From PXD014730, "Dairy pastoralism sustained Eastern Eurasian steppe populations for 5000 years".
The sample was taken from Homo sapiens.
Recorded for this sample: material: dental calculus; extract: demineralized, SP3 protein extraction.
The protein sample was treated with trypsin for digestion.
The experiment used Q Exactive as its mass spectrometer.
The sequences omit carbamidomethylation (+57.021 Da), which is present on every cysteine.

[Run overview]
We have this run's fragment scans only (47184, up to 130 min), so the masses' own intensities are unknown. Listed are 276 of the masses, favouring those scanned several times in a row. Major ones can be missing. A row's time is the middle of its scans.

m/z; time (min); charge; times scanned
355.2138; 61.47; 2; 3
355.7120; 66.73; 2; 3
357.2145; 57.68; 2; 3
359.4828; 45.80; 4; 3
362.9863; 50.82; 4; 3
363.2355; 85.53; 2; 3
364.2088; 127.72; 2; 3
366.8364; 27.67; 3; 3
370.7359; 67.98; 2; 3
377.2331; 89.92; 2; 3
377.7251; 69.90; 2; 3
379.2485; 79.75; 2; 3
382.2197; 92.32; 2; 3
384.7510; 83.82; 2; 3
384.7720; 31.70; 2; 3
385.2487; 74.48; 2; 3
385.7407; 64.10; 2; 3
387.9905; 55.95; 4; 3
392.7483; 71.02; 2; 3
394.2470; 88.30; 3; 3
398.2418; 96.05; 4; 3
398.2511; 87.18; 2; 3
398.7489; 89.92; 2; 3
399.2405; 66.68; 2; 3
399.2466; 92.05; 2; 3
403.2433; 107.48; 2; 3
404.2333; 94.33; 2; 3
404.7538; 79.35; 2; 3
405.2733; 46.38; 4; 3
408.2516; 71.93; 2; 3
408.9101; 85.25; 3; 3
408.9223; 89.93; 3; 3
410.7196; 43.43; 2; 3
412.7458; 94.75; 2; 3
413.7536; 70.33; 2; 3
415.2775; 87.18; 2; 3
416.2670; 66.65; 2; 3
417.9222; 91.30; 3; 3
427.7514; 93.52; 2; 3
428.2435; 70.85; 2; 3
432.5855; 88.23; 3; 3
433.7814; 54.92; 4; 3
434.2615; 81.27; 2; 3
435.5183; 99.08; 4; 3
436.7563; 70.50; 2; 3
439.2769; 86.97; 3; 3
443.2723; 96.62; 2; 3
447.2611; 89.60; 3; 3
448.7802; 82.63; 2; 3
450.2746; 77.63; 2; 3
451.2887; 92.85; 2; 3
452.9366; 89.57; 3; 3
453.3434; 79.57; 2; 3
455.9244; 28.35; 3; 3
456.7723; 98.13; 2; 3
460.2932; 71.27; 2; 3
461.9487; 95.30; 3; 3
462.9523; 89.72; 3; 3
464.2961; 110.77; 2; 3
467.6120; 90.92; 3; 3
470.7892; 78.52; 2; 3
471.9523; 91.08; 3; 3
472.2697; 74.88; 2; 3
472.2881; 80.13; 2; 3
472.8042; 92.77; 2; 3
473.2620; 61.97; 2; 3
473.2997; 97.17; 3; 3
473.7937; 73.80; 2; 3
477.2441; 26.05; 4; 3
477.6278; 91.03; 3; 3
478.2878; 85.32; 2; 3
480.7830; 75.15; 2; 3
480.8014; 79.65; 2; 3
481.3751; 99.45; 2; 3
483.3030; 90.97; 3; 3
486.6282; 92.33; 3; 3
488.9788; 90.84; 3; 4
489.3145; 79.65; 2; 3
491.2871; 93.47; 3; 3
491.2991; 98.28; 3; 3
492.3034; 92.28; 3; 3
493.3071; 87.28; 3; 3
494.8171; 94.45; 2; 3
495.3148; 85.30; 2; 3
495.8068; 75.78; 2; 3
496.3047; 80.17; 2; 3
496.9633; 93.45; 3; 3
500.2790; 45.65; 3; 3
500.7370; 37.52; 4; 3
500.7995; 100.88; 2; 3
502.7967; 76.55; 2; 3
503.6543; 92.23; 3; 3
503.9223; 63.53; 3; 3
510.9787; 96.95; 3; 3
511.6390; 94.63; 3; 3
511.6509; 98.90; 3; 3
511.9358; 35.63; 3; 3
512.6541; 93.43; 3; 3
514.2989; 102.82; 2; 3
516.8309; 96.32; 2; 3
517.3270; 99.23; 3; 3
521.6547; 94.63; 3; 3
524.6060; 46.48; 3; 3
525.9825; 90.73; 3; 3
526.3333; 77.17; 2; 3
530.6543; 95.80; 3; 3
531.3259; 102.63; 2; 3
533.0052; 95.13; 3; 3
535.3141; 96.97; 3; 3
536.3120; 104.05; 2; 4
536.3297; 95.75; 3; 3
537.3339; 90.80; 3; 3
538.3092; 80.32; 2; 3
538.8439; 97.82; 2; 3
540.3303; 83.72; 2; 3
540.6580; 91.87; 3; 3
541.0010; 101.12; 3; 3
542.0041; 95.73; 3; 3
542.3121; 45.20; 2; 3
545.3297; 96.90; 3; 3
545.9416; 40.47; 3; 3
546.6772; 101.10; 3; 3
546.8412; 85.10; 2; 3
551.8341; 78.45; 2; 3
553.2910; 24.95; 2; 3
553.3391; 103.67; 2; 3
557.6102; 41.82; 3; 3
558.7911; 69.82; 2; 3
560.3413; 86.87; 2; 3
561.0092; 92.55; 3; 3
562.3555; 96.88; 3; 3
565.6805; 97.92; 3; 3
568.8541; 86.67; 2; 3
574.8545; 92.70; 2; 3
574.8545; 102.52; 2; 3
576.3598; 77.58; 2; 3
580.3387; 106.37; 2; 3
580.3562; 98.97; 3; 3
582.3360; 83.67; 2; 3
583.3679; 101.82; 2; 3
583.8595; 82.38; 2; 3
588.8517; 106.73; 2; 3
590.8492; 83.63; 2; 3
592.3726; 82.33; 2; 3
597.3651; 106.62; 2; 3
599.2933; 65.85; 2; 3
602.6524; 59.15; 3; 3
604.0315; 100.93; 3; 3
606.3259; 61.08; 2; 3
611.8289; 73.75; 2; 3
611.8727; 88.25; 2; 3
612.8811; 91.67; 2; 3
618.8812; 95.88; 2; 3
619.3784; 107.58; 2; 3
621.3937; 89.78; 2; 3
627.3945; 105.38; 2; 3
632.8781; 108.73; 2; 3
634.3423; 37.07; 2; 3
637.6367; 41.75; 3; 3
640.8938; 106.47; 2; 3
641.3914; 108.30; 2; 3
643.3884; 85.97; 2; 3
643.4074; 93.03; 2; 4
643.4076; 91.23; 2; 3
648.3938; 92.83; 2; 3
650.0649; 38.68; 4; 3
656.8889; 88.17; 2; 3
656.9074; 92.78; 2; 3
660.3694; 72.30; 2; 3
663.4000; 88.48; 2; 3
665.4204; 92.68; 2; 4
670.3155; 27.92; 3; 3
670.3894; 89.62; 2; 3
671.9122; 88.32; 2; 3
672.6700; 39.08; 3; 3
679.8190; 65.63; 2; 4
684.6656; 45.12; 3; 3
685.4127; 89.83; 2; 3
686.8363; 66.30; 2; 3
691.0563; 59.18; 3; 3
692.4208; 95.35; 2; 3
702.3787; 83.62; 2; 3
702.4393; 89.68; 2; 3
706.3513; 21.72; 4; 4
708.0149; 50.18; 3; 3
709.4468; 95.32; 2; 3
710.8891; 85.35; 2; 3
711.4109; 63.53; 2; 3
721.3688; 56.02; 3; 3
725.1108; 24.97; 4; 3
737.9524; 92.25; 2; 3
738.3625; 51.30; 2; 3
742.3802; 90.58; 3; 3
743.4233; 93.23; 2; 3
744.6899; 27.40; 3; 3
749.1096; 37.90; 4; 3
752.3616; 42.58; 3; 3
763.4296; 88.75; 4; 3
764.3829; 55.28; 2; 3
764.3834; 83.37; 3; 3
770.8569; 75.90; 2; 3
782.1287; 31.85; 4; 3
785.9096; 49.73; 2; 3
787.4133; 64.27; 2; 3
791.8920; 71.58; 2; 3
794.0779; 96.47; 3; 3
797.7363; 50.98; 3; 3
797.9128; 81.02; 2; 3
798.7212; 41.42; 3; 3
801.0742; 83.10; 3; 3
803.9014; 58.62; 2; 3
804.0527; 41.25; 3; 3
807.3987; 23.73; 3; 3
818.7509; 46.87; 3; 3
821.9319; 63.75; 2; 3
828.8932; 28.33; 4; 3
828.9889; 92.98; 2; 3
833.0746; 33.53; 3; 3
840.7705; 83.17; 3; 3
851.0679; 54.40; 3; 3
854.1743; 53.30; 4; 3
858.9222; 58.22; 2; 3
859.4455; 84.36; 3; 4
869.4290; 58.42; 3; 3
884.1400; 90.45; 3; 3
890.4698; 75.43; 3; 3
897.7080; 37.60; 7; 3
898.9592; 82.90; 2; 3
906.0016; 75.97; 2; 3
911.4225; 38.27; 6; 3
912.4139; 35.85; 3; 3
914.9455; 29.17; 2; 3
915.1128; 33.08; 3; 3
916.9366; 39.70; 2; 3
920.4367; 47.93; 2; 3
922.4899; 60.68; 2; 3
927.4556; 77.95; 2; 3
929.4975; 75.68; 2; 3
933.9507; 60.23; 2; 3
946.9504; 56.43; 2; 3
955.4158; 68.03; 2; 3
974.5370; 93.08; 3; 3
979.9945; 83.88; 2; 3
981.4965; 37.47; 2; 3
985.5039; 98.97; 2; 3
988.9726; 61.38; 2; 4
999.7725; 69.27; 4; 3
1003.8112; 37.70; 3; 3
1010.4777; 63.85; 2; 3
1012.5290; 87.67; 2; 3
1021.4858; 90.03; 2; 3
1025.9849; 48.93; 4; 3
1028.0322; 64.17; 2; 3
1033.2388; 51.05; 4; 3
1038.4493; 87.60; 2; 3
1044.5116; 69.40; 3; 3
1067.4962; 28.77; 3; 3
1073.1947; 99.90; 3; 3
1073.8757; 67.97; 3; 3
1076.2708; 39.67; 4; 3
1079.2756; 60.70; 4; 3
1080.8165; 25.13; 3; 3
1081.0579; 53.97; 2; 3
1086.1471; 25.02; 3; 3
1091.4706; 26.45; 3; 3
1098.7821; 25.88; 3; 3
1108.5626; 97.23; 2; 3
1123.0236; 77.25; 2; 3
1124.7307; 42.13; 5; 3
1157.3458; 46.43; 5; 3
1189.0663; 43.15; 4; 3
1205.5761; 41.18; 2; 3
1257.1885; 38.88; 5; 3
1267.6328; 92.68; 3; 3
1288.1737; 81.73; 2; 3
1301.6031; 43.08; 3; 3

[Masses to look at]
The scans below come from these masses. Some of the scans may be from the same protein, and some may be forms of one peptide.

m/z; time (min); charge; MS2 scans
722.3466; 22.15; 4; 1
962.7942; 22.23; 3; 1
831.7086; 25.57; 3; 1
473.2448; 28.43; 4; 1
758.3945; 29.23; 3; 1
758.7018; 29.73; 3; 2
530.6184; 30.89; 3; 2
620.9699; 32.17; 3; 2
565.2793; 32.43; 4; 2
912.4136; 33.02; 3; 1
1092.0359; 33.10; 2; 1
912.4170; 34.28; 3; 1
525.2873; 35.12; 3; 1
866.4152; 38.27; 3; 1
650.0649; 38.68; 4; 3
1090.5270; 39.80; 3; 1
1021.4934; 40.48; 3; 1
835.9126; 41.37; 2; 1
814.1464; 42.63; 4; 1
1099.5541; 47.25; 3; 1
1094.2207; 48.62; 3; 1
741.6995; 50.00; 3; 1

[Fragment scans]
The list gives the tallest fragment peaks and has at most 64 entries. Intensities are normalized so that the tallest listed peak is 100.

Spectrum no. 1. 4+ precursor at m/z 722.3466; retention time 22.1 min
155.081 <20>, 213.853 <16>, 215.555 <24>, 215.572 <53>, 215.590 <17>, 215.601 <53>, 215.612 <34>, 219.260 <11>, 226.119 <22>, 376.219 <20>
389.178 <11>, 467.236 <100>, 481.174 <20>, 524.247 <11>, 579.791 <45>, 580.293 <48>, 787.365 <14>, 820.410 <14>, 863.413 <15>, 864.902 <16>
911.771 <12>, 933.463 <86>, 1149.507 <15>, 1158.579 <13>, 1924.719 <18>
Fragment annotation:
376.219 y4
820.410 y9
933.463 y10 +P[Oxidation]
467.236 y10++
1158.579 y13 +PGA
579.791 y13++
863.413 y29+++
155.081 b2 +GP
524.247 b6
864.902 b20++
226.119 internal PQ
580.293 y13++ isotope
Peptide candidates:
#1 GPSGPQGPGGPP[Oxidation]GPKGNSGEPGAP[Oxidation]GSKGDTGAK 15%
#2 GPSGPQGP[Oxidation]GGPPGPKGNSGEPGAP[Oxidation]GSKGDTGAK 15%
#3 another sequence or form 70%

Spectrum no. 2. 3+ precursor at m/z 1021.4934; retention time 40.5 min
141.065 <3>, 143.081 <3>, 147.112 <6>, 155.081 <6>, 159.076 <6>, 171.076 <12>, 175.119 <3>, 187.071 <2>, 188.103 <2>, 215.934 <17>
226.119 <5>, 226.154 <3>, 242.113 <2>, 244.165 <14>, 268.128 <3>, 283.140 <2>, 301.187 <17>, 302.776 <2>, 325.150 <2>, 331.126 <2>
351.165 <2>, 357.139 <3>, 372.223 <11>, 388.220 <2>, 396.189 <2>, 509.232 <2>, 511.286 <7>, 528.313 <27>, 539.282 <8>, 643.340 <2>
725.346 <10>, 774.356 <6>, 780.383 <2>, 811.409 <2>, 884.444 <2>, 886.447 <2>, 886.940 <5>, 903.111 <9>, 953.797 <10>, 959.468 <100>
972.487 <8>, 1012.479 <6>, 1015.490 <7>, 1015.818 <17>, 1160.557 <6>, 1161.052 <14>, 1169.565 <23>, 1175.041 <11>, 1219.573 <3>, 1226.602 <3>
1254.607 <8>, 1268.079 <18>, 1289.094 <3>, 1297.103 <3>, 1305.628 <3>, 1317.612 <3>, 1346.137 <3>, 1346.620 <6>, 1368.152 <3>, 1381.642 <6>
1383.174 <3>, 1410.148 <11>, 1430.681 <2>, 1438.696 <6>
Fragment annotation:
147.112 y1 +K
244.165 y2 +P
301.187 y3 +G
372.223 y4 +A
528.313 y6 +GV
643.340 y7 +D
884.444 y10 +P[Oxidation]GA
886.447 y19++
1169.565 y25++
1254.607 y27++ +GL
1438.696 y31++
959.468 y31+++
187.071 b2 +GE
357.139 b4 +P[Oxidation]G
725.346 b8
1175.041 b25++
1268.079 b27++ +AD
1346.137 b29++ +GV
1381.642 b30++ +A
1410.148 b31++ +G
226.154 y2-H2O
511.286 y6-NH3
1160.557 y25-H2O++
1161.052 y25-NH3++
159.076 a2
1015.490 precursor-H2O+++
1015.818 precursor-NH3+++
143.081 internal P[Oxidation]G-CO
155.081 internal GP
171.076 internal P[Oxidation]G
226.119 internal AGP
242.113 internal P[Oxidation]GA
268.128 internal P[Oxidation]GP
325.150 internal GPP[Oxidation]G
539.282 internal P[Oxidation]GPTGL
Peptide candidates:
#1 GEP[Oxidation]GPTGLP[Oxidation]GPP[Oxidation]GERGGP[Oxidation]GSRGFP[Oxidation]GADGVAGPK 35%
#2 another sequence or form 65%

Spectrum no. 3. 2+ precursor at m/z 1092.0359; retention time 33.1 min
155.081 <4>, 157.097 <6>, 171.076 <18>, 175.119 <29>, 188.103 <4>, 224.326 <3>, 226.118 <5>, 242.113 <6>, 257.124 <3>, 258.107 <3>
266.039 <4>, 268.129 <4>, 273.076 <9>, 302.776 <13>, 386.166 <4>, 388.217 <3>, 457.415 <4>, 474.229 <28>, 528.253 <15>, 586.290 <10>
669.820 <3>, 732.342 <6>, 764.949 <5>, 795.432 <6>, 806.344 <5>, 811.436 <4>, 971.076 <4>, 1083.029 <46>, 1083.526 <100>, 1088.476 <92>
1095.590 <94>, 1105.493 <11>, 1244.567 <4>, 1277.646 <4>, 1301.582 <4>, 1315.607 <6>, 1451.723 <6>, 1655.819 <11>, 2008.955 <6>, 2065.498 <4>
Fragment annotation:
175.119 y1 +R
586.290 y6
811.436 y8 +PK
1095.590 y12
1451.723 y16
1655.819 y18 +GF
528.253 b6
732.342 b8 +GF
1088.476 b12
1244.567 b14 +GV
1315.607 b15 +A
2008.955 b23
1083.029 precursor-H2O++
1083.526 precursor-NH3++
155.081 internal GP
157.097 internal GV
171.076 internal GP[Oxidation]
226.118 internal AGP
242.113 internal P[Oxidation]GA
258.107 internal P[Oxidation]GS
Peptide candidates:
#1 GGP[Oxidation]GSRGFP[Oxidation]GADGVAGPKGPAGER 35%
#2 another sequence or form 65%

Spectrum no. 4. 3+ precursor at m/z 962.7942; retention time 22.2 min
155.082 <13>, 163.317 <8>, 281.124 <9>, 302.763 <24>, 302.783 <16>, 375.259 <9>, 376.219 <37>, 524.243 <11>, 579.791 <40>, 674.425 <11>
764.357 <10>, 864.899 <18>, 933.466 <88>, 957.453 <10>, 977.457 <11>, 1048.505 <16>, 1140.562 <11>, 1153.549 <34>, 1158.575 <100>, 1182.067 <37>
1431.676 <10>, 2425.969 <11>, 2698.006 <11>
Fragment annotation:
376.219 y4
933.466 y10
1158.575 y13 +PGA
579.791 y13++
1431.676 y16 +SGE
1153.549 y26++
1182.067 y27++ +G
155.082 b2 +GP
524.243 b6
864.899 b20++
977.457 b23++ +PGA
1140.562 y13-H2O
764.357 y17-H2O++
281.124 b4-H2O
Peptide candidates:
#1 GPSGPQGP[Oxidation]GGPPGPKGNSGEPGAP[Oxidation]GSKGDTGAK 20%
#2 GPSGPQGPGGPP[Oxidation]GPKGNSGEPGAP[Oxidation]GSKGDTGAK 15%
#3 another sequence or form 65%

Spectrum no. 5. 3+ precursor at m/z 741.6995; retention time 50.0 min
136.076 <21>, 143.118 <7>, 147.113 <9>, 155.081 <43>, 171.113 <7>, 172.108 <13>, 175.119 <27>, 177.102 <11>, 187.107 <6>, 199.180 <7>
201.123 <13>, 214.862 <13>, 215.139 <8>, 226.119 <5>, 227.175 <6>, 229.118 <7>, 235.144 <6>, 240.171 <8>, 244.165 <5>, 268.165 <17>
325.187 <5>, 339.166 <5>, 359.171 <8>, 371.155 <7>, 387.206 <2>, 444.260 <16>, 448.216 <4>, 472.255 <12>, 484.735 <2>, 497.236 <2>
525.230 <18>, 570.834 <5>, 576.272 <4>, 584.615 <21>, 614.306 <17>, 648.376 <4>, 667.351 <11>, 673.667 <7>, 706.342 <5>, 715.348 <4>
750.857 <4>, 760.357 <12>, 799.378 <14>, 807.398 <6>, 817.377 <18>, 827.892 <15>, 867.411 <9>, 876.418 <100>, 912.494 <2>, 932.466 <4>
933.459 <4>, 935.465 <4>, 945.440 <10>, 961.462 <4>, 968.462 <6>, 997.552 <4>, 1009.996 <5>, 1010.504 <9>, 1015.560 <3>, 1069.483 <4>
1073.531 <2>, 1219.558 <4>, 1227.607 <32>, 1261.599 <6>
Fragment annotation:
175.119 y1 +R
448.216 y4 +SGE
576.272 y6 +GA
760.357 y8 +PS
817.377 y9 +G
945.440 y10 +Q
1073.531 y11 +K
1227.607 y13 +PG
614.306 y13++
750.857 y16++ +SGE
799.378 y17++ +P
827.892 y18++ +G
876.418 y19++ +P
961.462 y21++ +GL
1009.996 y22++ +P
673.667 y22+++
359.171 b4
472.255 b5 +L
867.411 y19-H2O++
177.102 a2
444.260 a5
143.118 internal GL-CO
155.081 internal PG
171.113 internal GL
268.165 internal PGL
325.187 internal GLPG
339.166 internal PGPS
371.155 internal PSGE
525.230 internal PGPSGE
1010.504 y22++ isotope
Peptide candidates:
#1 GFPGLPGPSGEPGKQGPSGASGER 99%

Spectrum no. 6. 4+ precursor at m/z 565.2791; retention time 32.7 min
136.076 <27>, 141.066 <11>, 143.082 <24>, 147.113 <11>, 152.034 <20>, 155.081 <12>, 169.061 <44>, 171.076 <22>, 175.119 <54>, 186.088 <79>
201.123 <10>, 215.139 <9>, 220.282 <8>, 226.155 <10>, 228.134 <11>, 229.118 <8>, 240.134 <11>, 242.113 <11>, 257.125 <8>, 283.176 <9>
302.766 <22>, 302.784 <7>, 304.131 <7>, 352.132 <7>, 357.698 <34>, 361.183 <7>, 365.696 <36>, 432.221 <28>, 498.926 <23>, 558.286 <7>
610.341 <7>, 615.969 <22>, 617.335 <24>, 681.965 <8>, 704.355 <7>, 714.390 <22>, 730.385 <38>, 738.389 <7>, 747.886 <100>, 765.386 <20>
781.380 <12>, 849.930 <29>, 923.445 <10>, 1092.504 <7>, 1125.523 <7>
Fragment annotation:
175.119 y1 +R
361.183 y3 +GE
432.221 y4 +A
617.335 y6 +GK
730.385 y7 +P[Oxidation]
365.696 y7++
747.886 y16++
498.926 y16+++
849.930 y18++ +GF
923.445 y19++ +M[Oxidation]
615.969 y19+++
186.088 b2 +GQ
257.125 b3 +A
169.061 b2-NH3
143.082 internal AA
155.081 internal PG
171.076 internal P[Oxidation]G
226.155 internal PK
228.134 internal AGV
283.176 internal GPK
304.131 internal GVM[Oxidation]
352.132 internal M[Oxidation]GF
Peptide candidates:
#1 GQAGVM[Oxidation]GFPGPKGAAGEP[Oxidation]GKAGER 35%
#2 another sequence or form 65%

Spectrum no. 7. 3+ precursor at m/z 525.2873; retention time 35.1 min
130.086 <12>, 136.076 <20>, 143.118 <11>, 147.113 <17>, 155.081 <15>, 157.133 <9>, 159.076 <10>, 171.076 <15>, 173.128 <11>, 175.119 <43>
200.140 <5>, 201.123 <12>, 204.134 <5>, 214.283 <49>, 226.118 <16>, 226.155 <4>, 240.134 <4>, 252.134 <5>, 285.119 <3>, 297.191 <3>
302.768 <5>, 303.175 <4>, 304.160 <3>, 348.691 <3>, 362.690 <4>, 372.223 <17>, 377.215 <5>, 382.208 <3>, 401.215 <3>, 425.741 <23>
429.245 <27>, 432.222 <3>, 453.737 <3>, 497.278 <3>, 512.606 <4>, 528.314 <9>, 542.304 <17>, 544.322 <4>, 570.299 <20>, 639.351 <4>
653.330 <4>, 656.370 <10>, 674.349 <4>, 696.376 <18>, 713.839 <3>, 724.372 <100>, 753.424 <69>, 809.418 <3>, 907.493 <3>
Fragment annotation:
147.113 y1 +K
204.134 y2 +G
372.223 y4 +PA
429.245 y5 +G
528.314 y6 +V
656.370 y8 +GA
753.424 y9 +P
377.215 y9++
425.741 y10++ +P
907.493 y11 +G
570.299 b6
724.372 b8 +PG
362.690 b8++
130.086 y1-NH3
542.304 a6
696.376 a8
155.081 internal PG
226.118 internal PGA
252.134 internal PGP
382.208 internal PGAVG
Peptide candidates:
#1 AGERGVPGPPGAVGPAGK 99%

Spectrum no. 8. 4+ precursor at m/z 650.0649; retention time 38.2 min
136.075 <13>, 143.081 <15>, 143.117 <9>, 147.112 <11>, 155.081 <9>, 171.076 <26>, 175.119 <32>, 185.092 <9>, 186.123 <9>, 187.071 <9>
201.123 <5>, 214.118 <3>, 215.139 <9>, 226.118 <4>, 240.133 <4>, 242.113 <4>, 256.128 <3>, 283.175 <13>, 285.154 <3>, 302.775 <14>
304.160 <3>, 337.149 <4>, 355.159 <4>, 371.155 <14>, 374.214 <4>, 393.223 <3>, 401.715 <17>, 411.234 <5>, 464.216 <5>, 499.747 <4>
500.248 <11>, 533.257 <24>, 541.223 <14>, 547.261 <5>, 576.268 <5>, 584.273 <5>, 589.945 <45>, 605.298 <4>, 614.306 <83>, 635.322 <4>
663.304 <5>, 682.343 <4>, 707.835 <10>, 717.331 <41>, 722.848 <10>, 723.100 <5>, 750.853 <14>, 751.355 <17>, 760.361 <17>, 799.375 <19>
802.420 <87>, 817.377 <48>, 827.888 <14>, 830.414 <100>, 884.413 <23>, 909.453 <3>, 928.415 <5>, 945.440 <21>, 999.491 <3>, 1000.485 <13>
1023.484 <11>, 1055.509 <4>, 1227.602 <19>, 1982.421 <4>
Relative to scan 5, this peptide measures about 374.15 Da heavier. Shared peaks include that scan's y8, y9, y10, y13, y13++, y16++, y17++ and y18++.
Fragment annotation:
175.119 y1 +R
304.160 y2 +E
576.268 y6
663.304 y7 +S
760.361 y8 +P
817.377 y9 +G
945.440 y10 +Q
1227.602 y13 +PGK
614.306 y13++
750.853 y16++ +SGE
799.375 y17++ +P
533.257 y17+++
827.888 y18++ +G
884.413 y19++ +P[Oxidation]
589.945 y19+++
187.071 b2 +GE
547.261 b5 +RGF
717.331 b7 +P[Oxidation]G
830.414 b8 +L
1000.485 b10 +P[Oxidation]G
928.415 y10-NH3
464.216 y10-H2O++
605.298 y13-H2O++
584.273 b12-NH3++
802.420 a8
143.081 internal P[Oxidation]G-CO
155.081 internal GP
171.076 internal P[Oxidation]G
185.092 internal PS
186.123 internal GK
242.113 internal GPS
283.175 internal PGK
355.159 internal P[Oxidation]GPS
371.155 internal PSGE
411.234 internal PGKQ
541.223 internal P[Oxidation]GPSGE
751.355 y16++ isotope
Peptide candidates:
#1 GERGFP[Oxidation]GLP[Oxidation]GPSGEPGKQGPSGASGER 75%
#2 another sequence or form 25%

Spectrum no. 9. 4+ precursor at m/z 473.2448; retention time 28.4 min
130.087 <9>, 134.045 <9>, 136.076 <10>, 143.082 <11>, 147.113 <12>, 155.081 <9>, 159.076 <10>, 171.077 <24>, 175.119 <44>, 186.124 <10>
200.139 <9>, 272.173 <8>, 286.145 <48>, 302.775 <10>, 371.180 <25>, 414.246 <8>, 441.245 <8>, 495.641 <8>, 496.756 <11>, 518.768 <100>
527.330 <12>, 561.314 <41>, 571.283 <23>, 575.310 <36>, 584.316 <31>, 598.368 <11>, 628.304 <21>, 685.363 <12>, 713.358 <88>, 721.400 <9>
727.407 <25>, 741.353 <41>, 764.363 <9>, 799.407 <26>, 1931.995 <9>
Fragment annotation:
175.119 y1 +R
571.283 y5
286.145 y5++
628.304 y6 +G
741.353 y7 +P[Oxidation]
371.180 y7++
518.768 b11++
575.310 b12++ +L
143.082 internal P[Oxidation]G-CO
155.081 internal PG
159.076 internal TG
171.077 internal P[Oxidation]G
Peptide candidates:
#1 RGARGEPGPTGLP[Oxidation]GPP[Oxidation]GER 35%
#2 another sequence or form 65%

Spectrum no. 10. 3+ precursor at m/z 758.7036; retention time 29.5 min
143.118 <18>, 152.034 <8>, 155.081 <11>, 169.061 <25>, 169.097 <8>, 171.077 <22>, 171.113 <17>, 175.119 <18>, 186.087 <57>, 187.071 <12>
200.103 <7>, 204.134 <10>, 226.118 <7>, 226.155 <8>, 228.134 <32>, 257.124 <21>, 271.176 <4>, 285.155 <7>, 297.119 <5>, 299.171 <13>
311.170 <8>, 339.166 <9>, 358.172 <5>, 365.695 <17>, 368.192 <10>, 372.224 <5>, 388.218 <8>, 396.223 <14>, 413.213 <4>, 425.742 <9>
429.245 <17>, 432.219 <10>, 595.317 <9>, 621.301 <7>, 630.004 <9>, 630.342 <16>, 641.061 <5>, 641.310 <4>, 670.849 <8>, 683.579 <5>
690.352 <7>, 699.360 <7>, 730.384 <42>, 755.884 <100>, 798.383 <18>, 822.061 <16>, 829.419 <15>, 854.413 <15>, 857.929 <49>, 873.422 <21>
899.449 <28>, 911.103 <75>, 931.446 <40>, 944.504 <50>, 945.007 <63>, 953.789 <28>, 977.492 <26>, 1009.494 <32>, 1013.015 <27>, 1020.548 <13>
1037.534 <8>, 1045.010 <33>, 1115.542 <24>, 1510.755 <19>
Fragment annotation:
175.119 y1 +R
432.219 y4 +AGE
730.384 y7 +P[Oxidation]GK
365.695 y7++
1115.542 y12
670.849 y14++ +PK
699.360 y15++ +G
1510.755 y16 +P[Oxidation]
755.884 y16++
829.419 y17++ +F
857.929 y18++ +G
931.446 y19++ +M[Oxidation]
1009.494 y21++ +GV
1045.010 y22++ +A
186.087 b2 +GQ
257.124 b3 +A
413.213 b5 +GV
690.352 y15-H2O++
899.449 y19-CH4SO++
977.492 y21-CH4SO++
1013.015 y22-CH4SO++
169.061 b2-NH3
297.119 b4-NH3
155.081 internal GP
171.077 internal P[Oxidation]G
187.071 internal GE
200.103 internal QA
226.155 internal PK
228.134 internal AGV
299.171 internal P[Oxidation]GK
396.223 internal P[Oxidation]GPK
Peptide candidates:
#1 GQAGVM[Oxidation]GFP[Oxidation]GPKGAAGEP[Oxidation]GKAGER 75%
#2 another sequence or form 25%

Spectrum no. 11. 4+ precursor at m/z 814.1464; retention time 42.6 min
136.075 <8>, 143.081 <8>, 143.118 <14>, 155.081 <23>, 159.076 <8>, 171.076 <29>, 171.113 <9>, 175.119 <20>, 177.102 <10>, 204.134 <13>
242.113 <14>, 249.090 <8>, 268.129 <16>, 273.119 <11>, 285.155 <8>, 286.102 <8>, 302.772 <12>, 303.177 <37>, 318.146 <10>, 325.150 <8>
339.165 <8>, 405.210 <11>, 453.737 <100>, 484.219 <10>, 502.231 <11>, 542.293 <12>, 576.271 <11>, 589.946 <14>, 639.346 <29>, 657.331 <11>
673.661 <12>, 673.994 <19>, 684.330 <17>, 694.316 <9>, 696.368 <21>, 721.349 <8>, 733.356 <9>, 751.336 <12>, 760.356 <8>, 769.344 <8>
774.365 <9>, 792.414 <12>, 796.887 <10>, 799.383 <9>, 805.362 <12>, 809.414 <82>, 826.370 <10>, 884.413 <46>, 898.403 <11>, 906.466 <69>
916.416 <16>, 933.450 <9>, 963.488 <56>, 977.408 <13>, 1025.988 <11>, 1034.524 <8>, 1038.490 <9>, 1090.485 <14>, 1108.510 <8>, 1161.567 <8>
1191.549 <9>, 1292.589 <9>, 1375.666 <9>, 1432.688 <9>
Fragment annotation:
204.134 y2 +GK
542.293 y6
639.346 y7 +P
696.368 y8 +G
809.414 y9 +P[Oxidation]
405.210 y9++
906.466 y10 +P
453.737 y10++
963.488 y11 +G
1034.524 y12 +A
273.119 b4
769.344 b10
916.416 b11 +F
721.349 b17++
799.383 b19++ +VG
694.316 b9-H2O
751.336 b10-H2O
898.403 b11-H2O
143.081 internal AA
155.081 internal GP
159.076 internal SA
171.076 internal P[Oxidation]G
242.113 internal P[Oxidation]GA
268.129 internal GPP[Oxidation]
318.146 internal GFP[Oxidation]
325.150 internal GPP[Oxidation]G
339.165 internal AGPP[Oxidation]
Peptide candidates:
#1 GSAGPP[Oxidation]GATGFP[Oxidation]GAAGRVGP[Oxidation]PGPSGNAGPP[Oxidation]GPP[Oxidation]GPAGK 20%
#2 GSAGP[Oxidation]PGATGFP[Oxidation]GAAGRVGPP[Oxidation]GPSGNAGPP[Oxidation]GPP[Oxidation]GPAGK 20%
#3 another sequence or form 60%

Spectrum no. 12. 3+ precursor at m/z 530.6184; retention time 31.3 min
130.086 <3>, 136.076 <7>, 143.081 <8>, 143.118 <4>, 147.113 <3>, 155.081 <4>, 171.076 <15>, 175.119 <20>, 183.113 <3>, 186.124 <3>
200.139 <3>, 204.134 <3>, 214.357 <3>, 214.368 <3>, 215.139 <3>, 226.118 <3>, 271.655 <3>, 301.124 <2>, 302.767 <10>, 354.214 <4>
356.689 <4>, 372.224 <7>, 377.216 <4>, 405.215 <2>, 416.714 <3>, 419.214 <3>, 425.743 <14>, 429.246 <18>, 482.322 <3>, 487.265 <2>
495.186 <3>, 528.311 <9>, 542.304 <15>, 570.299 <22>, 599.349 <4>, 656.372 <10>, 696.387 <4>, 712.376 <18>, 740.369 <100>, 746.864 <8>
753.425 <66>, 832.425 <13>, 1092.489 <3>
Compared with scan 7, the neutral mass is about 15.99 Da heavier. Recurring here: scan 7's y2, y4, y5, y6, y8, y9, y9++ and y10++. Shifted by that mass: that scan's b8 to 740.369.
Fragment annotation:
147.113 y1 +K
204.134 y2 +G
372.224 y4 +PA
429.246 y5 +G
528.311 y6 +V
599.349 y7 +A
656.372 y8 +G
753.425 y9 +P
377.216 y9++
425.743 y10++ +P
570.299 b6
740.369 b8 +P[Oxidation]G
419.214 b9++ +P
130.086 y1-NH3
186.124 y2-H2O
354.214 y4-H2O
542.304 a6
712.376 a8
143.081 internal P[Oxidation]G-CO
155.081 internal GP
171.076 internal P[Oxidation]G
226.118 internal PGA
Peptide candidates:
#1 AGERGVP[Oxidation]GPPGAVGPAGK 75%
#2 another sequence or form 25%

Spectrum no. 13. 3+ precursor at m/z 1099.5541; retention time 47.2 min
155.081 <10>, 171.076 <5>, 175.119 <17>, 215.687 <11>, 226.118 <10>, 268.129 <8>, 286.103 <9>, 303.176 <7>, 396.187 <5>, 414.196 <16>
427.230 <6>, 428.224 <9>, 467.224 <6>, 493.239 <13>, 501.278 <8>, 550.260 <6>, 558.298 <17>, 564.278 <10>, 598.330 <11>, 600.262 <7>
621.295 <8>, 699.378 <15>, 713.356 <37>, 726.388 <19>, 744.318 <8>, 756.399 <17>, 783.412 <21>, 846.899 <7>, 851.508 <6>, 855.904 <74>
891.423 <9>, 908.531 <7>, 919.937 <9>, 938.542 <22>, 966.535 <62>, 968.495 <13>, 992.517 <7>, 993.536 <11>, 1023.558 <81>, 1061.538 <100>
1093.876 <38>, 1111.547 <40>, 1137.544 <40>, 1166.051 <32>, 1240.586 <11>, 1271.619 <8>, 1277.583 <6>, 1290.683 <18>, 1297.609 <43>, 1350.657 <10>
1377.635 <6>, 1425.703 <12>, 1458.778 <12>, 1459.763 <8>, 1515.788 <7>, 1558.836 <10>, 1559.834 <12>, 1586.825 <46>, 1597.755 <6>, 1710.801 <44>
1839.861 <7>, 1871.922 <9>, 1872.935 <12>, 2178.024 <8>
Fragment annotation:
175.119 y1 +R
303.176 y3 +GA
501.278 y5 +PT
558.298 y6 +G
726.388 y8 +PA
783.412 y9 +G
1111.547 y13
1240.586 y14 +E
1297.609 y15 +G
1425.703 y16 +K
713.356 y16++
1597.755 y18 +GD
1710.801 y19 +P[Oxidation]
855.904 y19++
891.423 y20++ +A
919.937 y21++ +G
1137.544 y26++
1166.051 y27++ +G
428.224 b4
598.330 b6 +GL
699.378 b7 +T
756.399 b8 +G
427.230 b9++ +P
966.535 b10 +I
1023.558 b11 +G
1290.683 b14 +PP[Oxidation]G
1458.778 b16 +PA
1515.788 b17 +G
1586.825 b18 +A
1871.922 b21 +P[Oxidation]GD
846.899 y19-H2O++
938.542 a10
1558.836 a18
1093.876 precursor-NH3+++
155.081 internal GP
171.076 internal P[Oxidation]G
226.118 internal GPA
268.129 internal GPP[Oxidation]
286.103 internal P[Oxidation]GD
396.187 internal P[Oxidation]GPAG
414.196 internal P[Oxidation]GDK
467.224 internal P[Oxidation]GPAGA
493.239 internal PP[Oxidation]GPAG
600.262 internal P[Oxidation]GDKGE
1559.834 a18 isotope
1872.935 b21 isotope
Peptide candidates:
#1 DGVRGLTGPIGPP[Oxidation]GPAGAP[Oxidation]GDKGESGPSGPAGPTGAR 70%
#2 another sequence or form 30%

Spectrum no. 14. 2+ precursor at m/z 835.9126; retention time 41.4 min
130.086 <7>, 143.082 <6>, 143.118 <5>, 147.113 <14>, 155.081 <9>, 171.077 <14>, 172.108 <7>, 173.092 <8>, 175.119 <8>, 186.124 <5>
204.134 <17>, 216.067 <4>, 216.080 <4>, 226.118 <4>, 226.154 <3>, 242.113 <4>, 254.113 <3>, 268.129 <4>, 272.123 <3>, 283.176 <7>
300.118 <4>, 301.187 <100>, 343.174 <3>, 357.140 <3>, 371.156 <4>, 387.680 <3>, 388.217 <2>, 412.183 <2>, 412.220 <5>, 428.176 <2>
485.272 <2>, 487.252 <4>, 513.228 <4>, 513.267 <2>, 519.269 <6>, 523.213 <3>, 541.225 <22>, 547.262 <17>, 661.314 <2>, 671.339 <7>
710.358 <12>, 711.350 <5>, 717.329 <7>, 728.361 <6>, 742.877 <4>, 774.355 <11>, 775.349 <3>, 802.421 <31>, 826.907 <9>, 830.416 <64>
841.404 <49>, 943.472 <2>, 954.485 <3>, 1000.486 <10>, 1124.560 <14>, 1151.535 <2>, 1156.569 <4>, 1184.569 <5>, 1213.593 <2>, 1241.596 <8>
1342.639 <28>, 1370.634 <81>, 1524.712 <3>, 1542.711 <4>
Fragment annotation:
147.113 y1 +K
204.134 y2 +G
301.187 y3 +P
487.252 y5 +GE
671.339 y7 +PS
728.361 y8 +G
841.404 y9 +P[Oxidation]
954.485 y10 +L
1124.560 y12 +P[Oxidation]G
742.877 y15++ +RGF
343.174 b3 +GER
547.262 b5 +GF
717.329 b7 +P[Oxidation]G
830.416 b8 +L
943.472 b9 +P[Oxidation]
1000.486 b10 +G
1184.569 b12 +PS
1241.596 b13 +G
1370.634 b14 +E
1524.712 b16 +PG
130.086 y1-NH3
186.124 y2-H2O
283.176 y3-H2O
412.220 y4-H2O
519.269 a5
802.421 a8
1156.569 a12
1213.593 a13
1342.639 a14
826.907 precursor-H2O++
143.082 internal P[Oxidation]G-CO
155.081 internal GP
171.077 internal P[Oxidation]G
242.113 internal GPS
268.129 internal P[Oxidation]GP
371.156 internal PSGE
412.183 internal P[Oxidation]GPSG
541.225 internal P[Oxidation]GPSGE
Peptide candidates:
#1 GERGFP[Oxidation]GLP[Oxidation]GPSGEPGK 75%
#2 another sequence or form 25%

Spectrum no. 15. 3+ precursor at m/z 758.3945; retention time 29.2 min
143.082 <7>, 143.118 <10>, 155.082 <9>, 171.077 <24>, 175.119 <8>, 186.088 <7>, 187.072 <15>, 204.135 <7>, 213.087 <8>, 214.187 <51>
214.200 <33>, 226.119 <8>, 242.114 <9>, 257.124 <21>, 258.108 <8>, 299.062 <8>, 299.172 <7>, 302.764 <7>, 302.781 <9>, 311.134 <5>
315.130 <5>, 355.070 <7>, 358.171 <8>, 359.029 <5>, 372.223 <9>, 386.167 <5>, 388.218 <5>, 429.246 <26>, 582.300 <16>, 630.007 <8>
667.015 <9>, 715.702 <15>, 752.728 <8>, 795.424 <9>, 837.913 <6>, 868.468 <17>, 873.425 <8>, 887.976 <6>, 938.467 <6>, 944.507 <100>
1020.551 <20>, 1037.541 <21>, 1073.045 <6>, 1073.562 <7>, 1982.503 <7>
Fragment annotation:
204.135 y2 +GK
372.223 y4 +PA
429.246 y5 +G
1020.551 y12
795.424 y18++
887.976 y20++ +GK
944.507 y21++ +P[Oxidation]
1037.541 y23++ +GE
1073.045 y24++ +A
715.702 y24+++
257.124 b4
386.167 b5 +E
837.913 b19++
873.425 b20++ +A
358.171 a5
143.082 internal AA
155.082 internal PG
171.077 internal P[Oxidation]G
187.072 internal GE
226.119 internal GPA
242.114 internal P[Oxidation]GA
258.108 internal AGE
299.172 internal P[Oxidation]GK
Peptide candidates:
#1 GAAGEP[Oxidation]GKAGERGVPGPP[Oxidation]GAVGPAGK 20%
#2 GAAGEP[Oxidation]GKAGERGVP[Oxidation]GPPGAVGPAGK 15%
#3 another sequence or form 65%

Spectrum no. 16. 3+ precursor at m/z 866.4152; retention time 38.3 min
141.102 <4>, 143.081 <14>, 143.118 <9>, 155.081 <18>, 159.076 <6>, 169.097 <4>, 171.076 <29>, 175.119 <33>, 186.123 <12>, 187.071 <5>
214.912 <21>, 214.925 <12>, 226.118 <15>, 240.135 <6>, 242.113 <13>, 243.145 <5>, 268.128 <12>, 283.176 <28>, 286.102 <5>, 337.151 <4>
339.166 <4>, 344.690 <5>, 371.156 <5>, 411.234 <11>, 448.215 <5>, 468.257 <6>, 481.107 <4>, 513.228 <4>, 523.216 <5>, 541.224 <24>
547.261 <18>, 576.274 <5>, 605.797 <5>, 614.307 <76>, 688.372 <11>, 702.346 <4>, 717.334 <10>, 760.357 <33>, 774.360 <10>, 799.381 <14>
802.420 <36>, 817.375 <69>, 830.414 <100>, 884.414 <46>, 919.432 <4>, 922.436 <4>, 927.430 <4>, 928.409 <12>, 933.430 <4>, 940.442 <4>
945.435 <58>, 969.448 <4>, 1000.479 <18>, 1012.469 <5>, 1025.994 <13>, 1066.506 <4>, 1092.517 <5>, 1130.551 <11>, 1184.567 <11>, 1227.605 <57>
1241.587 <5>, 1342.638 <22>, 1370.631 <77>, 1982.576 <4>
Against scan 5, this peptide measures about 374.15 Da heavier. The peaks in common include that scan's y4, y6, y8, y9, y10, y13, y13++ and y17++.
Fragment annotation:
175.119 y1 +R
448.215 y4 +SGE
576.274 y6 +GA
760.357 y8 +PS
817.375 y9 +G
945.435 y10 +Q
1130.551 y12 +GK
1227.605 y13 +P
614.307 y13++
799.381 y17++
884.414 y19++ +P[Oxidation]G
1025.994 y22++ +P[Oxidation]GL
187.071 b2 +GE
547.261 b5 +RGF
717.334 b7 +P[Oxidation]G
830.414 b8 +L
1000.479 b10 +P[Oxidation]G
1184.567 b12 +PS
1241.587 b13 +G
1370.631 b14 +E
927.430 y10-H2O
928.409 y10-NH3
605.797 y13-NH3++
1066.506 b23-H2O++
159.076 a2
802.420 a8
1342.638 a14
143.081 internal P[Oxidation]G-CO
155.081 internal GP
171.076 internal P[Oxidation]G
186.123 internal GK
242.113 internal GPS
268.128 internal P[Oxidation]GP
283.176 internal PGK
371.156 internal PSGE
411.234 internal PGKQ
468.257 internal PGKQG
541.224 internal P[Oxidation]GPSGE
Peptide candidates:
#1 GERGFP[Oxidation]GLP[Oxidation]GPSGEPGKQGPSGASGER 75%
#2 another sequence or form 25%

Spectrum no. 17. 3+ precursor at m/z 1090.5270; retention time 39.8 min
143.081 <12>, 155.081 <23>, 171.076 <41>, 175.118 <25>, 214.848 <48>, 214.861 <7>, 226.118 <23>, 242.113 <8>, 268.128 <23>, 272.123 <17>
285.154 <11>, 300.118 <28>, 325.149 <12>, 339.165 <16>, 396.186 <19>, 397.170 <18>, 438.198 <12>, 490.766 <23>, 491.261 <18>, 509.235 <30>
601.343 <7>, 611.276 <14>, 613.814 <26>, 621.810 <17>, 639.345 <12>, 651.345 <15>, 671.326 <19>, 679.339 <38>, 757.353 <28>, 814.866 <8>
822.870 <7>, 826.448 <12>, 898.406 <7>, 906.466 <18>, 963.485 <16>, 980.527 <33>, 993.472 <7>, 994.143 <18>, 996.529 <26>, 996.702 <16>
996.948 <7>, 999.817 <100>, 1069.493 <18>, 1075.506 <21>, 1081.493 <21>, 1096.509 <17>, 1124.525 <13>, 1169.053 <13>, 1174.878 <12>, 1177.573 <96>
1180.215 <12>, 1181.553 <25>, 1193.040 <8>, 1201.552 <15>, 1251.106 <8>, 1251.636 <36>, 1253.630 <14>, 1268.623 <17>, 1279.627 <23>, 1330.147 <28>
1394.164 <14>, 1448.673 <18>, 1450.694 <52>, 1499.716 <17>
Fragment annotation:
639.345 y7
906.466 y10 +PP[Oxidation]G
963.485 y11 +G
1177.573 y27++
1251.106 y28++ +F
1279.627 y29++ +G
1330.147 y30++ +T
1394.164 y32++ +GA
1450.694 y33++ +P[Oxidation]
611.276 b8
679.339 y8-NH3
1169.053 y27-NH3++
898.406 b11-H2O
226.118 internal AGP
242.113 internal P[Oxidation]GA
268.128 internal GPP[Oxidation]
325.149 internal GPP[Oxidation]G
339.165 internal AGPP[Oxidation]
396.186 internal P[Oxidation]GPAG
438.198 internal P[Oxidation]GPP[Oxidation]G
Peptide candidates:
#1 GSAGPP[Oxidation]GATGFP[Oxidation]GAAGRVGP[Oxidation]P[Oxidation]GPSGNAGPP[Oxidation]GPP[Oxidation]GPAGK 30%
#2 another sequence or form 70%

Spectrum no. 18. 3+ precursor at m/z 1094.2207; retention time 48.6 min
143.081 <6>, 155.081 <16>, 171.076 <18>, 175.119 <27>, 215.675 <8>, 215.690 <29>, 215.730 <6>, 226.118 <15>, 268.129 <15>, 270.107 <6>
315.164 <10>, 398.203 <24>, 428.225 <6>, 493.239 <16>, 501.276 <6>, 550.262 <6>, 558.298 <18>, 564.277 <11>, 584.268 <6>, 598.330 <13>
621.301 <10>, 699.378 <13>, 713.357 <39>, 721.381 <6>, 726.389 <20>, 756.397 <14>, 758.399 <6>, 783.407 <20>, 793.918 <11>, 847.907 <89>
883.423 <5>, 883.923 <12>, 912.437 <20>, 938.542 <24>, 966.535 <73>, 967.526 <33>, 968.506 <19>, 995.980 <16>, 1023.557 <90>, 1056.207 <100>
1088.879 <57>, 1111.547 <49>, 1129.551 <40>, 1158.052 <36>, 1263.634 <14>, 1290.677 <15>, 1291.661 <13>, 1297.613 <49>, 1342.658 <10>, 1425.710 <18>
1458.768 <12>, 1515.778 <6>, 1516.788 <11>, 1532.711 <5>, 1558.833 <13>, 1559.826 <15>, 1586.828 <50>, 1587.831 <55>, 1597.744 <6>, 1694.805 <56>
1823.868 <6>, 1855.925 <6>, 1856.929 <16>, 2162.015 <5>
Fragment annotation:
175.119 y1 +R
501.276 y5
558.298 y6 +G
726.389 y8 +PA
783.407 y9 +G
1111.547 y13
1297.613 y15 +GE
1425.710 y16 +K
713.357 y16++
1597.744 y18 +GD
1694.805 y19 +P
847.907 y19++
883.423 y20++ +A
995.980 y23++ +PAG
1129.551 y26++ +PP[Oxidation]G
1158.052 y27++ +G
428.225 b4
598.330 b6 +GL
699.378 b7 +T
756.397 b8 +G
966.535 b10 +PI
1023.557 b11 +G
1290.677 b14 +PP[Oxidation]G
1458.768 b16 +PA
1515.778 b17 +G
758.399 b17++
1586.828 b18 +A
793.918 b18++
1855.925 b21 +PGD
721.381 b16-NH3++
938.542 a10
1558.833 a18
143.081 internal P[Oxidation]G-CO
155.081 internal GP
171.076 internal P[Oxidation]G
226.118 internal GPA
268.129 internal GPP[Oxidation]
270.107 internal PGD
315.164 internal KGE
398.203 internal PGDK
493.239 internal PP[Oxidation]GPAG
584.268 internal PGDKGE
1516.788 b17 isotope
1559.826 a18 isotope
1587.831 b18 isotope
Peptide candidates:
#1 DGVRGLTGPIGPP[Oxidation]GPAGAPGDKGESGPSGPAGPTGAR 70%
#2 another sequence or form 30%

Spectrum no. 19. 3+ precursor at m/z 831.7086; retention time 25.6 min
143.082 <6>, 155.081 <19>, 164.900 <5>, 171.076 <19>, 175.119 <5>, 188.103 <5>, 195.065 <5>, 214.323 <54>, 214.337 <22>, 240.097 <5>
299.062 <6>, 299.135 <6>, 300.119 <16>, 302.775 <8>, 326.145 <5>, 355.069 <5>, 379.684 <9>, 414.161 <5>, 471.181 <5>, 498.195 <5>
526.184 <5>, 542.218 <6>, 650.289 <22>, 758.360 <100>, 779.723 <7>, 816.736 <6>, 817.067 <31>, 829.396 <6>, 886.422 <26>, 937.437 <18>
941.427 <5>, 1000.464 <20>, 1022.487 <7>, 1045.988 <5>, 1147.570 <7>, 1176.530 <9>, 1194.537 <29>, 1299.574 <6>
Fragment annotation:
175.119 y1 +R
758.360 y7
379.684 y7++
829.396 y8 +A
886.422 y9 +G
1000.464 y10 +N
1299.574 y13 +P[Oxidation]GE
650.289 y13++
937.437 b11
1194.537 b14 +P[Oxidation]GS
1176.530 b14-H2O
143.082 internal P[Oxidation]G-CO
155.081 internal GP
171.076 internal P[Oxidation]G
299.135 internal P[Oxidation]GQ
300.119 internal GEP[Oxidation]
414.161 internal P[Oxidation]GEN
471.181 internal P[Oxidation]GENG
542.218 internal P[Oxidation]GENGA
Peptide candidates:
#1 GDAGPAGPKGEP[Oxidation]GSP[Oxidation]GENGAP[Oxidation]GQMGPR 30%
#2 GDAGPAGPKGEP[Oxidation]GSP[Oxidation]GENGAPGQM[Oxidation]GPR 5%
#3 another sequence or form 65%

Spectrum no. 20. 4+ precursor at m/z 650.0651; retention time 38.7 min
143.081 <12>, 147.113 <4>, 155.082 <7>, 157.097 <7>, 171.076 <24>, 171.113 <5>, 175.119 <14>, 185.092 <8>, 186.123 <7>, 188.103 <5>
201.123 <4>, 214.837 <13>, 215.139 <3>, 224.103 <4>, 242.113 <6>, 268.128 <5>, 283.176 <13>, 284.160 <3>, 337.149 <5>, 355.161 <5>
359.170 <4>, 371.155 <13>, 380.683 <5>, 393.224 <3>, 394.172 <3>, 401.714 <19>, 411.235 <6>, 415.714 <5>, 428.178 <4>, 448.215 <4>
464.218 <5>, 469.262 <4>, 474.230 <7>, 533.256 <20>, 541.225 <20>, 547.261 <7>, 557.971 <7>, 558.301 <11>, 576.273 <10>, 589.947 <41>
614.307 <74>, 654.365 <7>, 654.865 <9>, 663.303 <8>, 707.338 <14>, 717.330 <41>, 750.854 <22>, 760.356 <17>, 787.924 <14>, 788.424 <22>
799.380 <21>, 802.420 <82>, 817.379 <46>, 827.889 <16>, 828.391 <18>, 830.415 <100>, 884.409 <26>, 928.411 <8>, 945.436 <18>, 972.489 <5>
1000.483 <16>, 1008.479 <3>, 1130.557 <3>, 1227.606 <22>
Compared with scan 5, the neutral mass is about 374.15 Da heavier. Shared peaks include that scan's y8, y9, y10, y13, y13++, y16++, y17++ and y18++.
Fragment annotation:
175.119 y1 +R
448.215 y4 +SGE
576.273 y6 +GA
663.303 y7 +S
760.356 y8 +P
380.683 y8++
817.379 y9 +G
945.436 y10 +Q
1130.557 y12 +GK
1227.606 y13 +P
614.307 y13++
707.338 y15++ +GE
750.854 y16++ +S
799.380 y17++ +P
533.256 y17+++
827.889 y18++ +G
884.409 y19++ +P[Oxidation]
589.947 y19+++
547.261 b5
717.330 b7 +P[Oxidation]G
359.170 b7++
830.415 b8 +L
415.714 b8++
1000.483 b10 +P[Oxidation]G
928.411 y10-NH3
464.218 y10-H2O++
802.420 a8
972.489 a10
143.081 internal P[Oxidation]G-CO
155.082 internal GP
157.097 internal PS-CO
171.076 internal P[Oxidation]G
171.113 internal GL
185.092 internal PS
186.123 internal GK
224.103 internal GPS-H2O
242.113 internal GPS
268.128 internal P[Oxidation]GP
283.176 internal PGK
284.160 internal P[Oxidation]GL
355.161 internal P[Oxidation]GPS
371.155 internal PSGE
411.235 internal PGKQ
541.225 internal P[Oxidation]GPSGE
828.391 y18++ isotope
Peptide candidates:
#1 GERGFP[Oxidation]GLP[Oxidation]GPSGEPGKQGPSGASGER 75%
#2 another sequence or form 25%

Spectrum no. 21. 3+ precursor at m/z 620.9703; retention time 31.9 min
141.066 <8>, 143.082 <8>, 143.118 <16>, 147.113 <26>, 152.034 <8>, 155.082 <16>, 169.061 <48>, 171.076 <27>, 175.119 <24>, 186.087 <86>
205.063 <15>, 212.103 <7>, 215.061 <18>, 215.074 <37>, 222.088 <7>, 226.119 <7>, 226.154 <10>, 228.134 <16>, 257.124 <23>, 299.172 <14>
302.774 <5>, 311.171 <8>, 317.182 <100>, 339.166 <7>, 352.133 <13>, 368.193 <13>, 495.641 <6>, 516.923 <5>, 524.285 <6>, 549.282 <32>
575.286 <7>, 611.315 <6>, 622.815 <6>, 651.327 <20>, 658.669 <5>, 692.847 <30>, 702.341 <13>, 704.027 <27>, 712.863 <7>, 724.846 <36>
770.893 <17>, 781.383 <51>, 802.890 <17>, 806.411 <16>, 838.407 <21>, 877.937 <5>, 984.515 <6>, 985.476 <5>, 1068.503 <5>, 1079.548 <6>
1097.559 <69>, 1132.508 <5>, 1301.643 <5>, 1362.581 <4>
Fragment annotation:
147.113 y1 +K
317.182 y3 +P[Oxidation]G
702.341 y8
984.515 y11 +GPK
1097.559 y12 +P[Oxidation]
549.282 y12++
622.815 y13++ +F
1301.643 y14 +G
651.327 y14++
724.846 y15++ +M[Oxidation]
802.890 y17++ +GV
838.407 y18++ +A
186.087 b2 +GQ
257.124 b3 +A
299.172 y3-H2O
1079.548 y12-H2O
692.847 y15-CH4SO++
770.893 y17-CH4SO++
806.411 y18-CH4SO++
169.061 b2-NH3
143.082 internal AA
155.082 internal GP
171.076 internal P[Oxidation]G
205.063 internal M[Oxidation]G
226.154 internal PK
228.134 internal AGV
352.133 internal M[Oxidation]GF
524.285 internal P[Oxidation]GPKGA
Peptide candidates:
#1 GQAGVM[Oxidation]GFP[Oxidation]GPKGAAGEP[Oxidation]GK 75%
#2 another sequence or form 25%

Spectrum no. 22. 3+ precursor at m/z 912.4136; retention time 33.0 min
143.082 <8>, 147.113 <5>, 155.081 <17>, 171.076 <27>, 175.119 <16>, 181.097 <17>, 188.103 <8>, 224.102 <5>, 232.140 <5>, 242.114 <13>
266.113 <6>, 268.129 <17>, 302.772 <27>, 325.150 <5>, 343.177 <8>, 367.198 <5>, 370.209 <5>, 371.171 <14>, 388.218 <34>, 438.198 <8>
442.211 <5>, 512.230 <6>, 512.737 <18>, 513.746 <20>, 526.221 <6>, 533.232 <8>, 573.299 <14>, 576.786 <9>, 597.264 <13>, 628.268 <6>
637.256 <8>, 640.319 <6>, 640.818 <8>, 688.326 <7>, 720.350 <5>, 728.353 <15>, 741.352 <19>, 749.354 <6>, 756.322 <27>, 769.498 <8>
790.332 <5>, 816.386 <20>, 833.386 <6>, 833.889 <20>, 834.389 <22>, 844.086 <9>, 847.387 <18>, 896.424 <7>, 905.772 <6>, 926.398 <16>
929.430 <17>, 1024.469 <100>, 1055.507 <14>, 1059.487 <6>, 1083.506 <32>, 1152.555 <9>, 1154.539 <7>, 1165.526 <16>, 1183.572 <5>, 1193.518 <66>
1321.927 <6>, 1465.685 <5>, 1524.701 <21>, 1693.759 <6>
Fragment annotation:
147.113 y1 +K
388.218 y4 +P[Oxidation]GA
573.299 y6 +GQ
688.326 y7 +D
816.386 y9 +GA
929.430 y10 +P[Oxidation]
513.746 y11++ +P
1083.506 y12 +G
1154.539 y13 +A
242.114 b3 +GAP[Oxidation]
756.322 b8
926.398 b10 +P[Oxidation]G
512.230 b11++ +P
1193.518 b13 +P[Oxidation]G
597.264 b13++
1024.469 b23++
370.209 y4-H2O
741.352 y8-H2O
1524.701 y17-H2O
896.424 y20-H2O++
224.102 b3-H2O
1165.526 a13
143.082 internal P[Oxidation]G-CO
155.081 internal GP
171.076 internal P[Oxidation]G
268.129 internal P[Oxidation]GP
325.150 internal GPP[Oxidation]G
438.198 internal P[Oxidation]GPP[Oxidation]G
628.268 internal P[Oxidation]GDRGE
Peptide candidates:
#1 GAP[Oxidation]GDRGEP[Oxidation]GPP[Oxidation]GP[Oxidation]AGFAGPP[Oxidation]GADGQP[Oxidation]GAK 35%
#2 another sequence or form 65%

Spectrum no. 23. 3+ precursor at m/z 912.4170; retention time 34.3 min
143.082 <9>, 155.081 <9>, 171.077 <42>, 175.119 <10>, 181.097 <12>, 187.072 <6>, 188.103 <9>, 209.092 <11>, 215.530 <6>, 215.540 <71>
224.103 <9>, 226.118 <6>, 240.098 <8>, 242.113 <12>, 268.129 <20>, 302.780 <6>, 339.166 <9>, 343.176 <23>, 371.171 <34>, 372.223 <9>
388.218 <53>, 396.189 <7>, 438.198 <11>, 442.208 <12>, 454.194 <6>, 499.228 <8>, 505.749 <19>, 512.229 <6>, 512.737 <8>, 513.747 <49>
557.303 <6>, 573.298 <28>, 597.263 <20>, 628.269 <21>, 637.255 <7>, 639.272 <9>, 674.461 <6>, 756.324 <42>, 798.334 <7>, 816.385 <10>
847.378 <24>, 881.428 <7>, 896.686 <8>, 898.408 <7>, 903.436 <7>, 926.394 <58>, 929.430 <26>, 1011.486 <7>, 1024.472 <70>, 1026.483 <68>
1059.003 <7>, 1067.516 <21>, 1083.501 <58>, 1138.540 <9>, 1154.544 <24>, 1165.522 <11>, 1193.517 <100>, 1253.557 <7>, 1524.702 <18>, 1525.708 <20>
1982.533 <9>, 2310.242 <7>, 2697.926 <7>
Fragment annotation:
388.218 y4
573.298 y6 +GQ
816.385 y9 +GAD
929.430 y10 +P[Oxidation]
1026.483 y11 +P
513.747 y11++
1083.501 y12 +G
1154.544 y13 +A
242.113 b3 +GAP[Oxidation]
756.324 b8
926.394 b10 +P[Oxidation]G
512.229 b11++ +P
1193.517 b13 +P[Oxidation]G
597.263 b13++
1524.702 y17-H2O
224.103 b3-H2O
1165.522 a13
143.082 internal P[Oxidation]G-CO
155.081 internal GP
171.077 internal P[Oxidation]G
187.072 internal GE
226.118 internal AGP
268.129 internal P[Oxidation]GP
339.166 internal AGPP[Oxidation]
438.198 internal P[Oxidation]GPP[Oxidation]G
454.194 internal PP[Oxidation]GAD
499.228 internal P[Oxidation]GDRG
628.269 internal P[Oxidation]GDRGE
1525.708 y17-H2O isotope
Peptide candidates:
#1 GAP[Oxidation]GDRGEP[Oxidation]GPP[Oxidation]GP[Oxidation]AGFAGPP[Oxidation]GADGQP[Oxidation]GAK 35%
#2 another sequence or form 65%

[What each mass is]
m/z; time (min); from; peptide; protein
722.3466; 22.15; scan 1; GPSGPQGPGGPP[Oxidation]GPKGNSGEPGAP[Oxidation]GSKGDTGAK (only a guess); COL1A1, if the peptide is right
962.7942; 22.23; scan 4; GPSGPQGP[Oxidation]GGPPGPKGNSGEPGAP[Oxidation]GSKGDTGAK (only a guess); COL1A1, if the peptide is right
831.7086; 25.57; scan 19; GDAGPAGPKGEP[Oxidation]GSP[Oxidation]GENGAP[Oxidation]GQMGPR (only a guess); COL1A1, if the peptide is right
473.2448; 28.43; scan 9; RGARGEPGPTGLP[Oxidation]GPP[Oxidation]GER (only a guess); COL1A1, if the peptide is right
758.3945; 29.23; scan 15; GAAGEP[Oxidation]GKAGERGVPGPP[Oxidation]GAVGPAGK (only a guess); COL1A1, if the peptide is right
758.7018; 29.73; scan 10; GQAGVM[Oxidation]GFP[Oxidation]GPKGAAGEP[Oxidation]GKAGER (uncertain); COL1A1, if the peptide is right
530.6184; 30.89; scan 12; AGERGVP[Oxidation]GPPGAVGPAGK (uncertain); COL1A1, if the peptide is right
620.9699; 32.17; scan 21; GQAGVM[Oxidation]GFP[Oxidation]GPKGAAGEP[Oxidation]GK (uncertain); COL1A1, if the peptide is right
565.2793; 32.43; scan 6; GQAGVM[Oxidation]GFPGPKGAAGEP[Oxidation]GKAGER (only a guess); COL1A1, if the peptide is right
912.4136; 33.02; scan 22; GAP[Oxidation]GDRGEP[Oxidation]GPP[Oxidation]GP[Oxidation]AGFAGPP[Oxidation]GADGQP[Oxidation]GAK (only a guess); COL1A1, if the peptide is right
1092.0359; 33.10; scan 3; GGP[Oxidation]GSRGFP[Oxidation]GADGVAGPKGPAGER (only a guess); COL1A1, if the peptide is right
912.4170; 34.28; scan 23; GAP[Oxidation]GDRGEP[Oxidation]GPP[Oxidation]GP[Oxidation]AGFAGPP[Oxidation]GADGQP[Oxidation]GAK (only a guess); COL1A1, if the peptide is right
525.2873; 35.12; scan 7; AGERGVPGPPGAVGPAGK; COL1A1
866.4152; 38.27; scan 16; GERGFP[Oxidation]GLP[Oxidation]GPSGEPGKQGPSGASGER (uncertain); COL1A1, if the peptide is right
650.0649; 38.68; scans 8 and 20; GERGFP[Oxidation]GLP[Oxidation]GPSGEPGKQGPSGASGER (uncertain); COL1A1, if the peptide is right
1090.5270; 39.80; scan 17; GSAGPP[Oxidation]GATGFP[Oxidation]GAAGRVGP[Oxidation]P[Oxidation]GPSGNAGPP[Oxidation]GPP[Oxidation]GPAGK (only a guess); COL1A1, if the peptide is right
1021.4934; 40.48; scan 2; GEP[Oxidation]GPTGLP[Oxidation]GPP[Oxidation]GERGGP[Oxidation]GSRGFP[Oxidation]GADGVAGPK (only a guess); COL1A1, if the peptide is right
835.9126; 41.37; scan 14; GERGFP[Oxidation]GLP[Oxidation]GPSGEPGK (uncertain); COL1A1 (or a close relative), if the peptide is right
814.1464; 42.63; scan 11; GSAGPP[Oxidation]GATGFP[Oxidation]GAAGRVGP[Oxidation]PGPSGNAGPP[Oxidation]GPP[Oxidation]GPAGK (only a guess); COL1A1, if the peptide is right
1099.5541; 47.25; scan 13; DGVRGLTGPIGPP[Oxidation]GPAGAP[Oxidation]GDKGESGPSGPAGPTGAR (uncertain); COL1A1, if the peptide is right
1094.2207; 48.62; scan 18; DGVRGLTGPIGPP[Oxidation]GPAGAPGDKGESGPSGPAGPTGAR (uncertain); COL1A1, if the peptide is right
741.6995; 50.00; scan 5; GFPGLPGPSGEPGKQGPSGASGER; COL1A1

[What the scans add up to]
- Scans 5 and 7: 2 peptides of Collagen alpha-1(I) chain (COL1A1, P02452). These scans cover residues 595-612 and 971-994 of its 1464 residues. Scans 1, 2, 3, 4, 6, 8, 9, 10, 11, 12, 13, 14, 15, 16, 17, 18, 19, 20, 21, 22 and 23 may belong here too.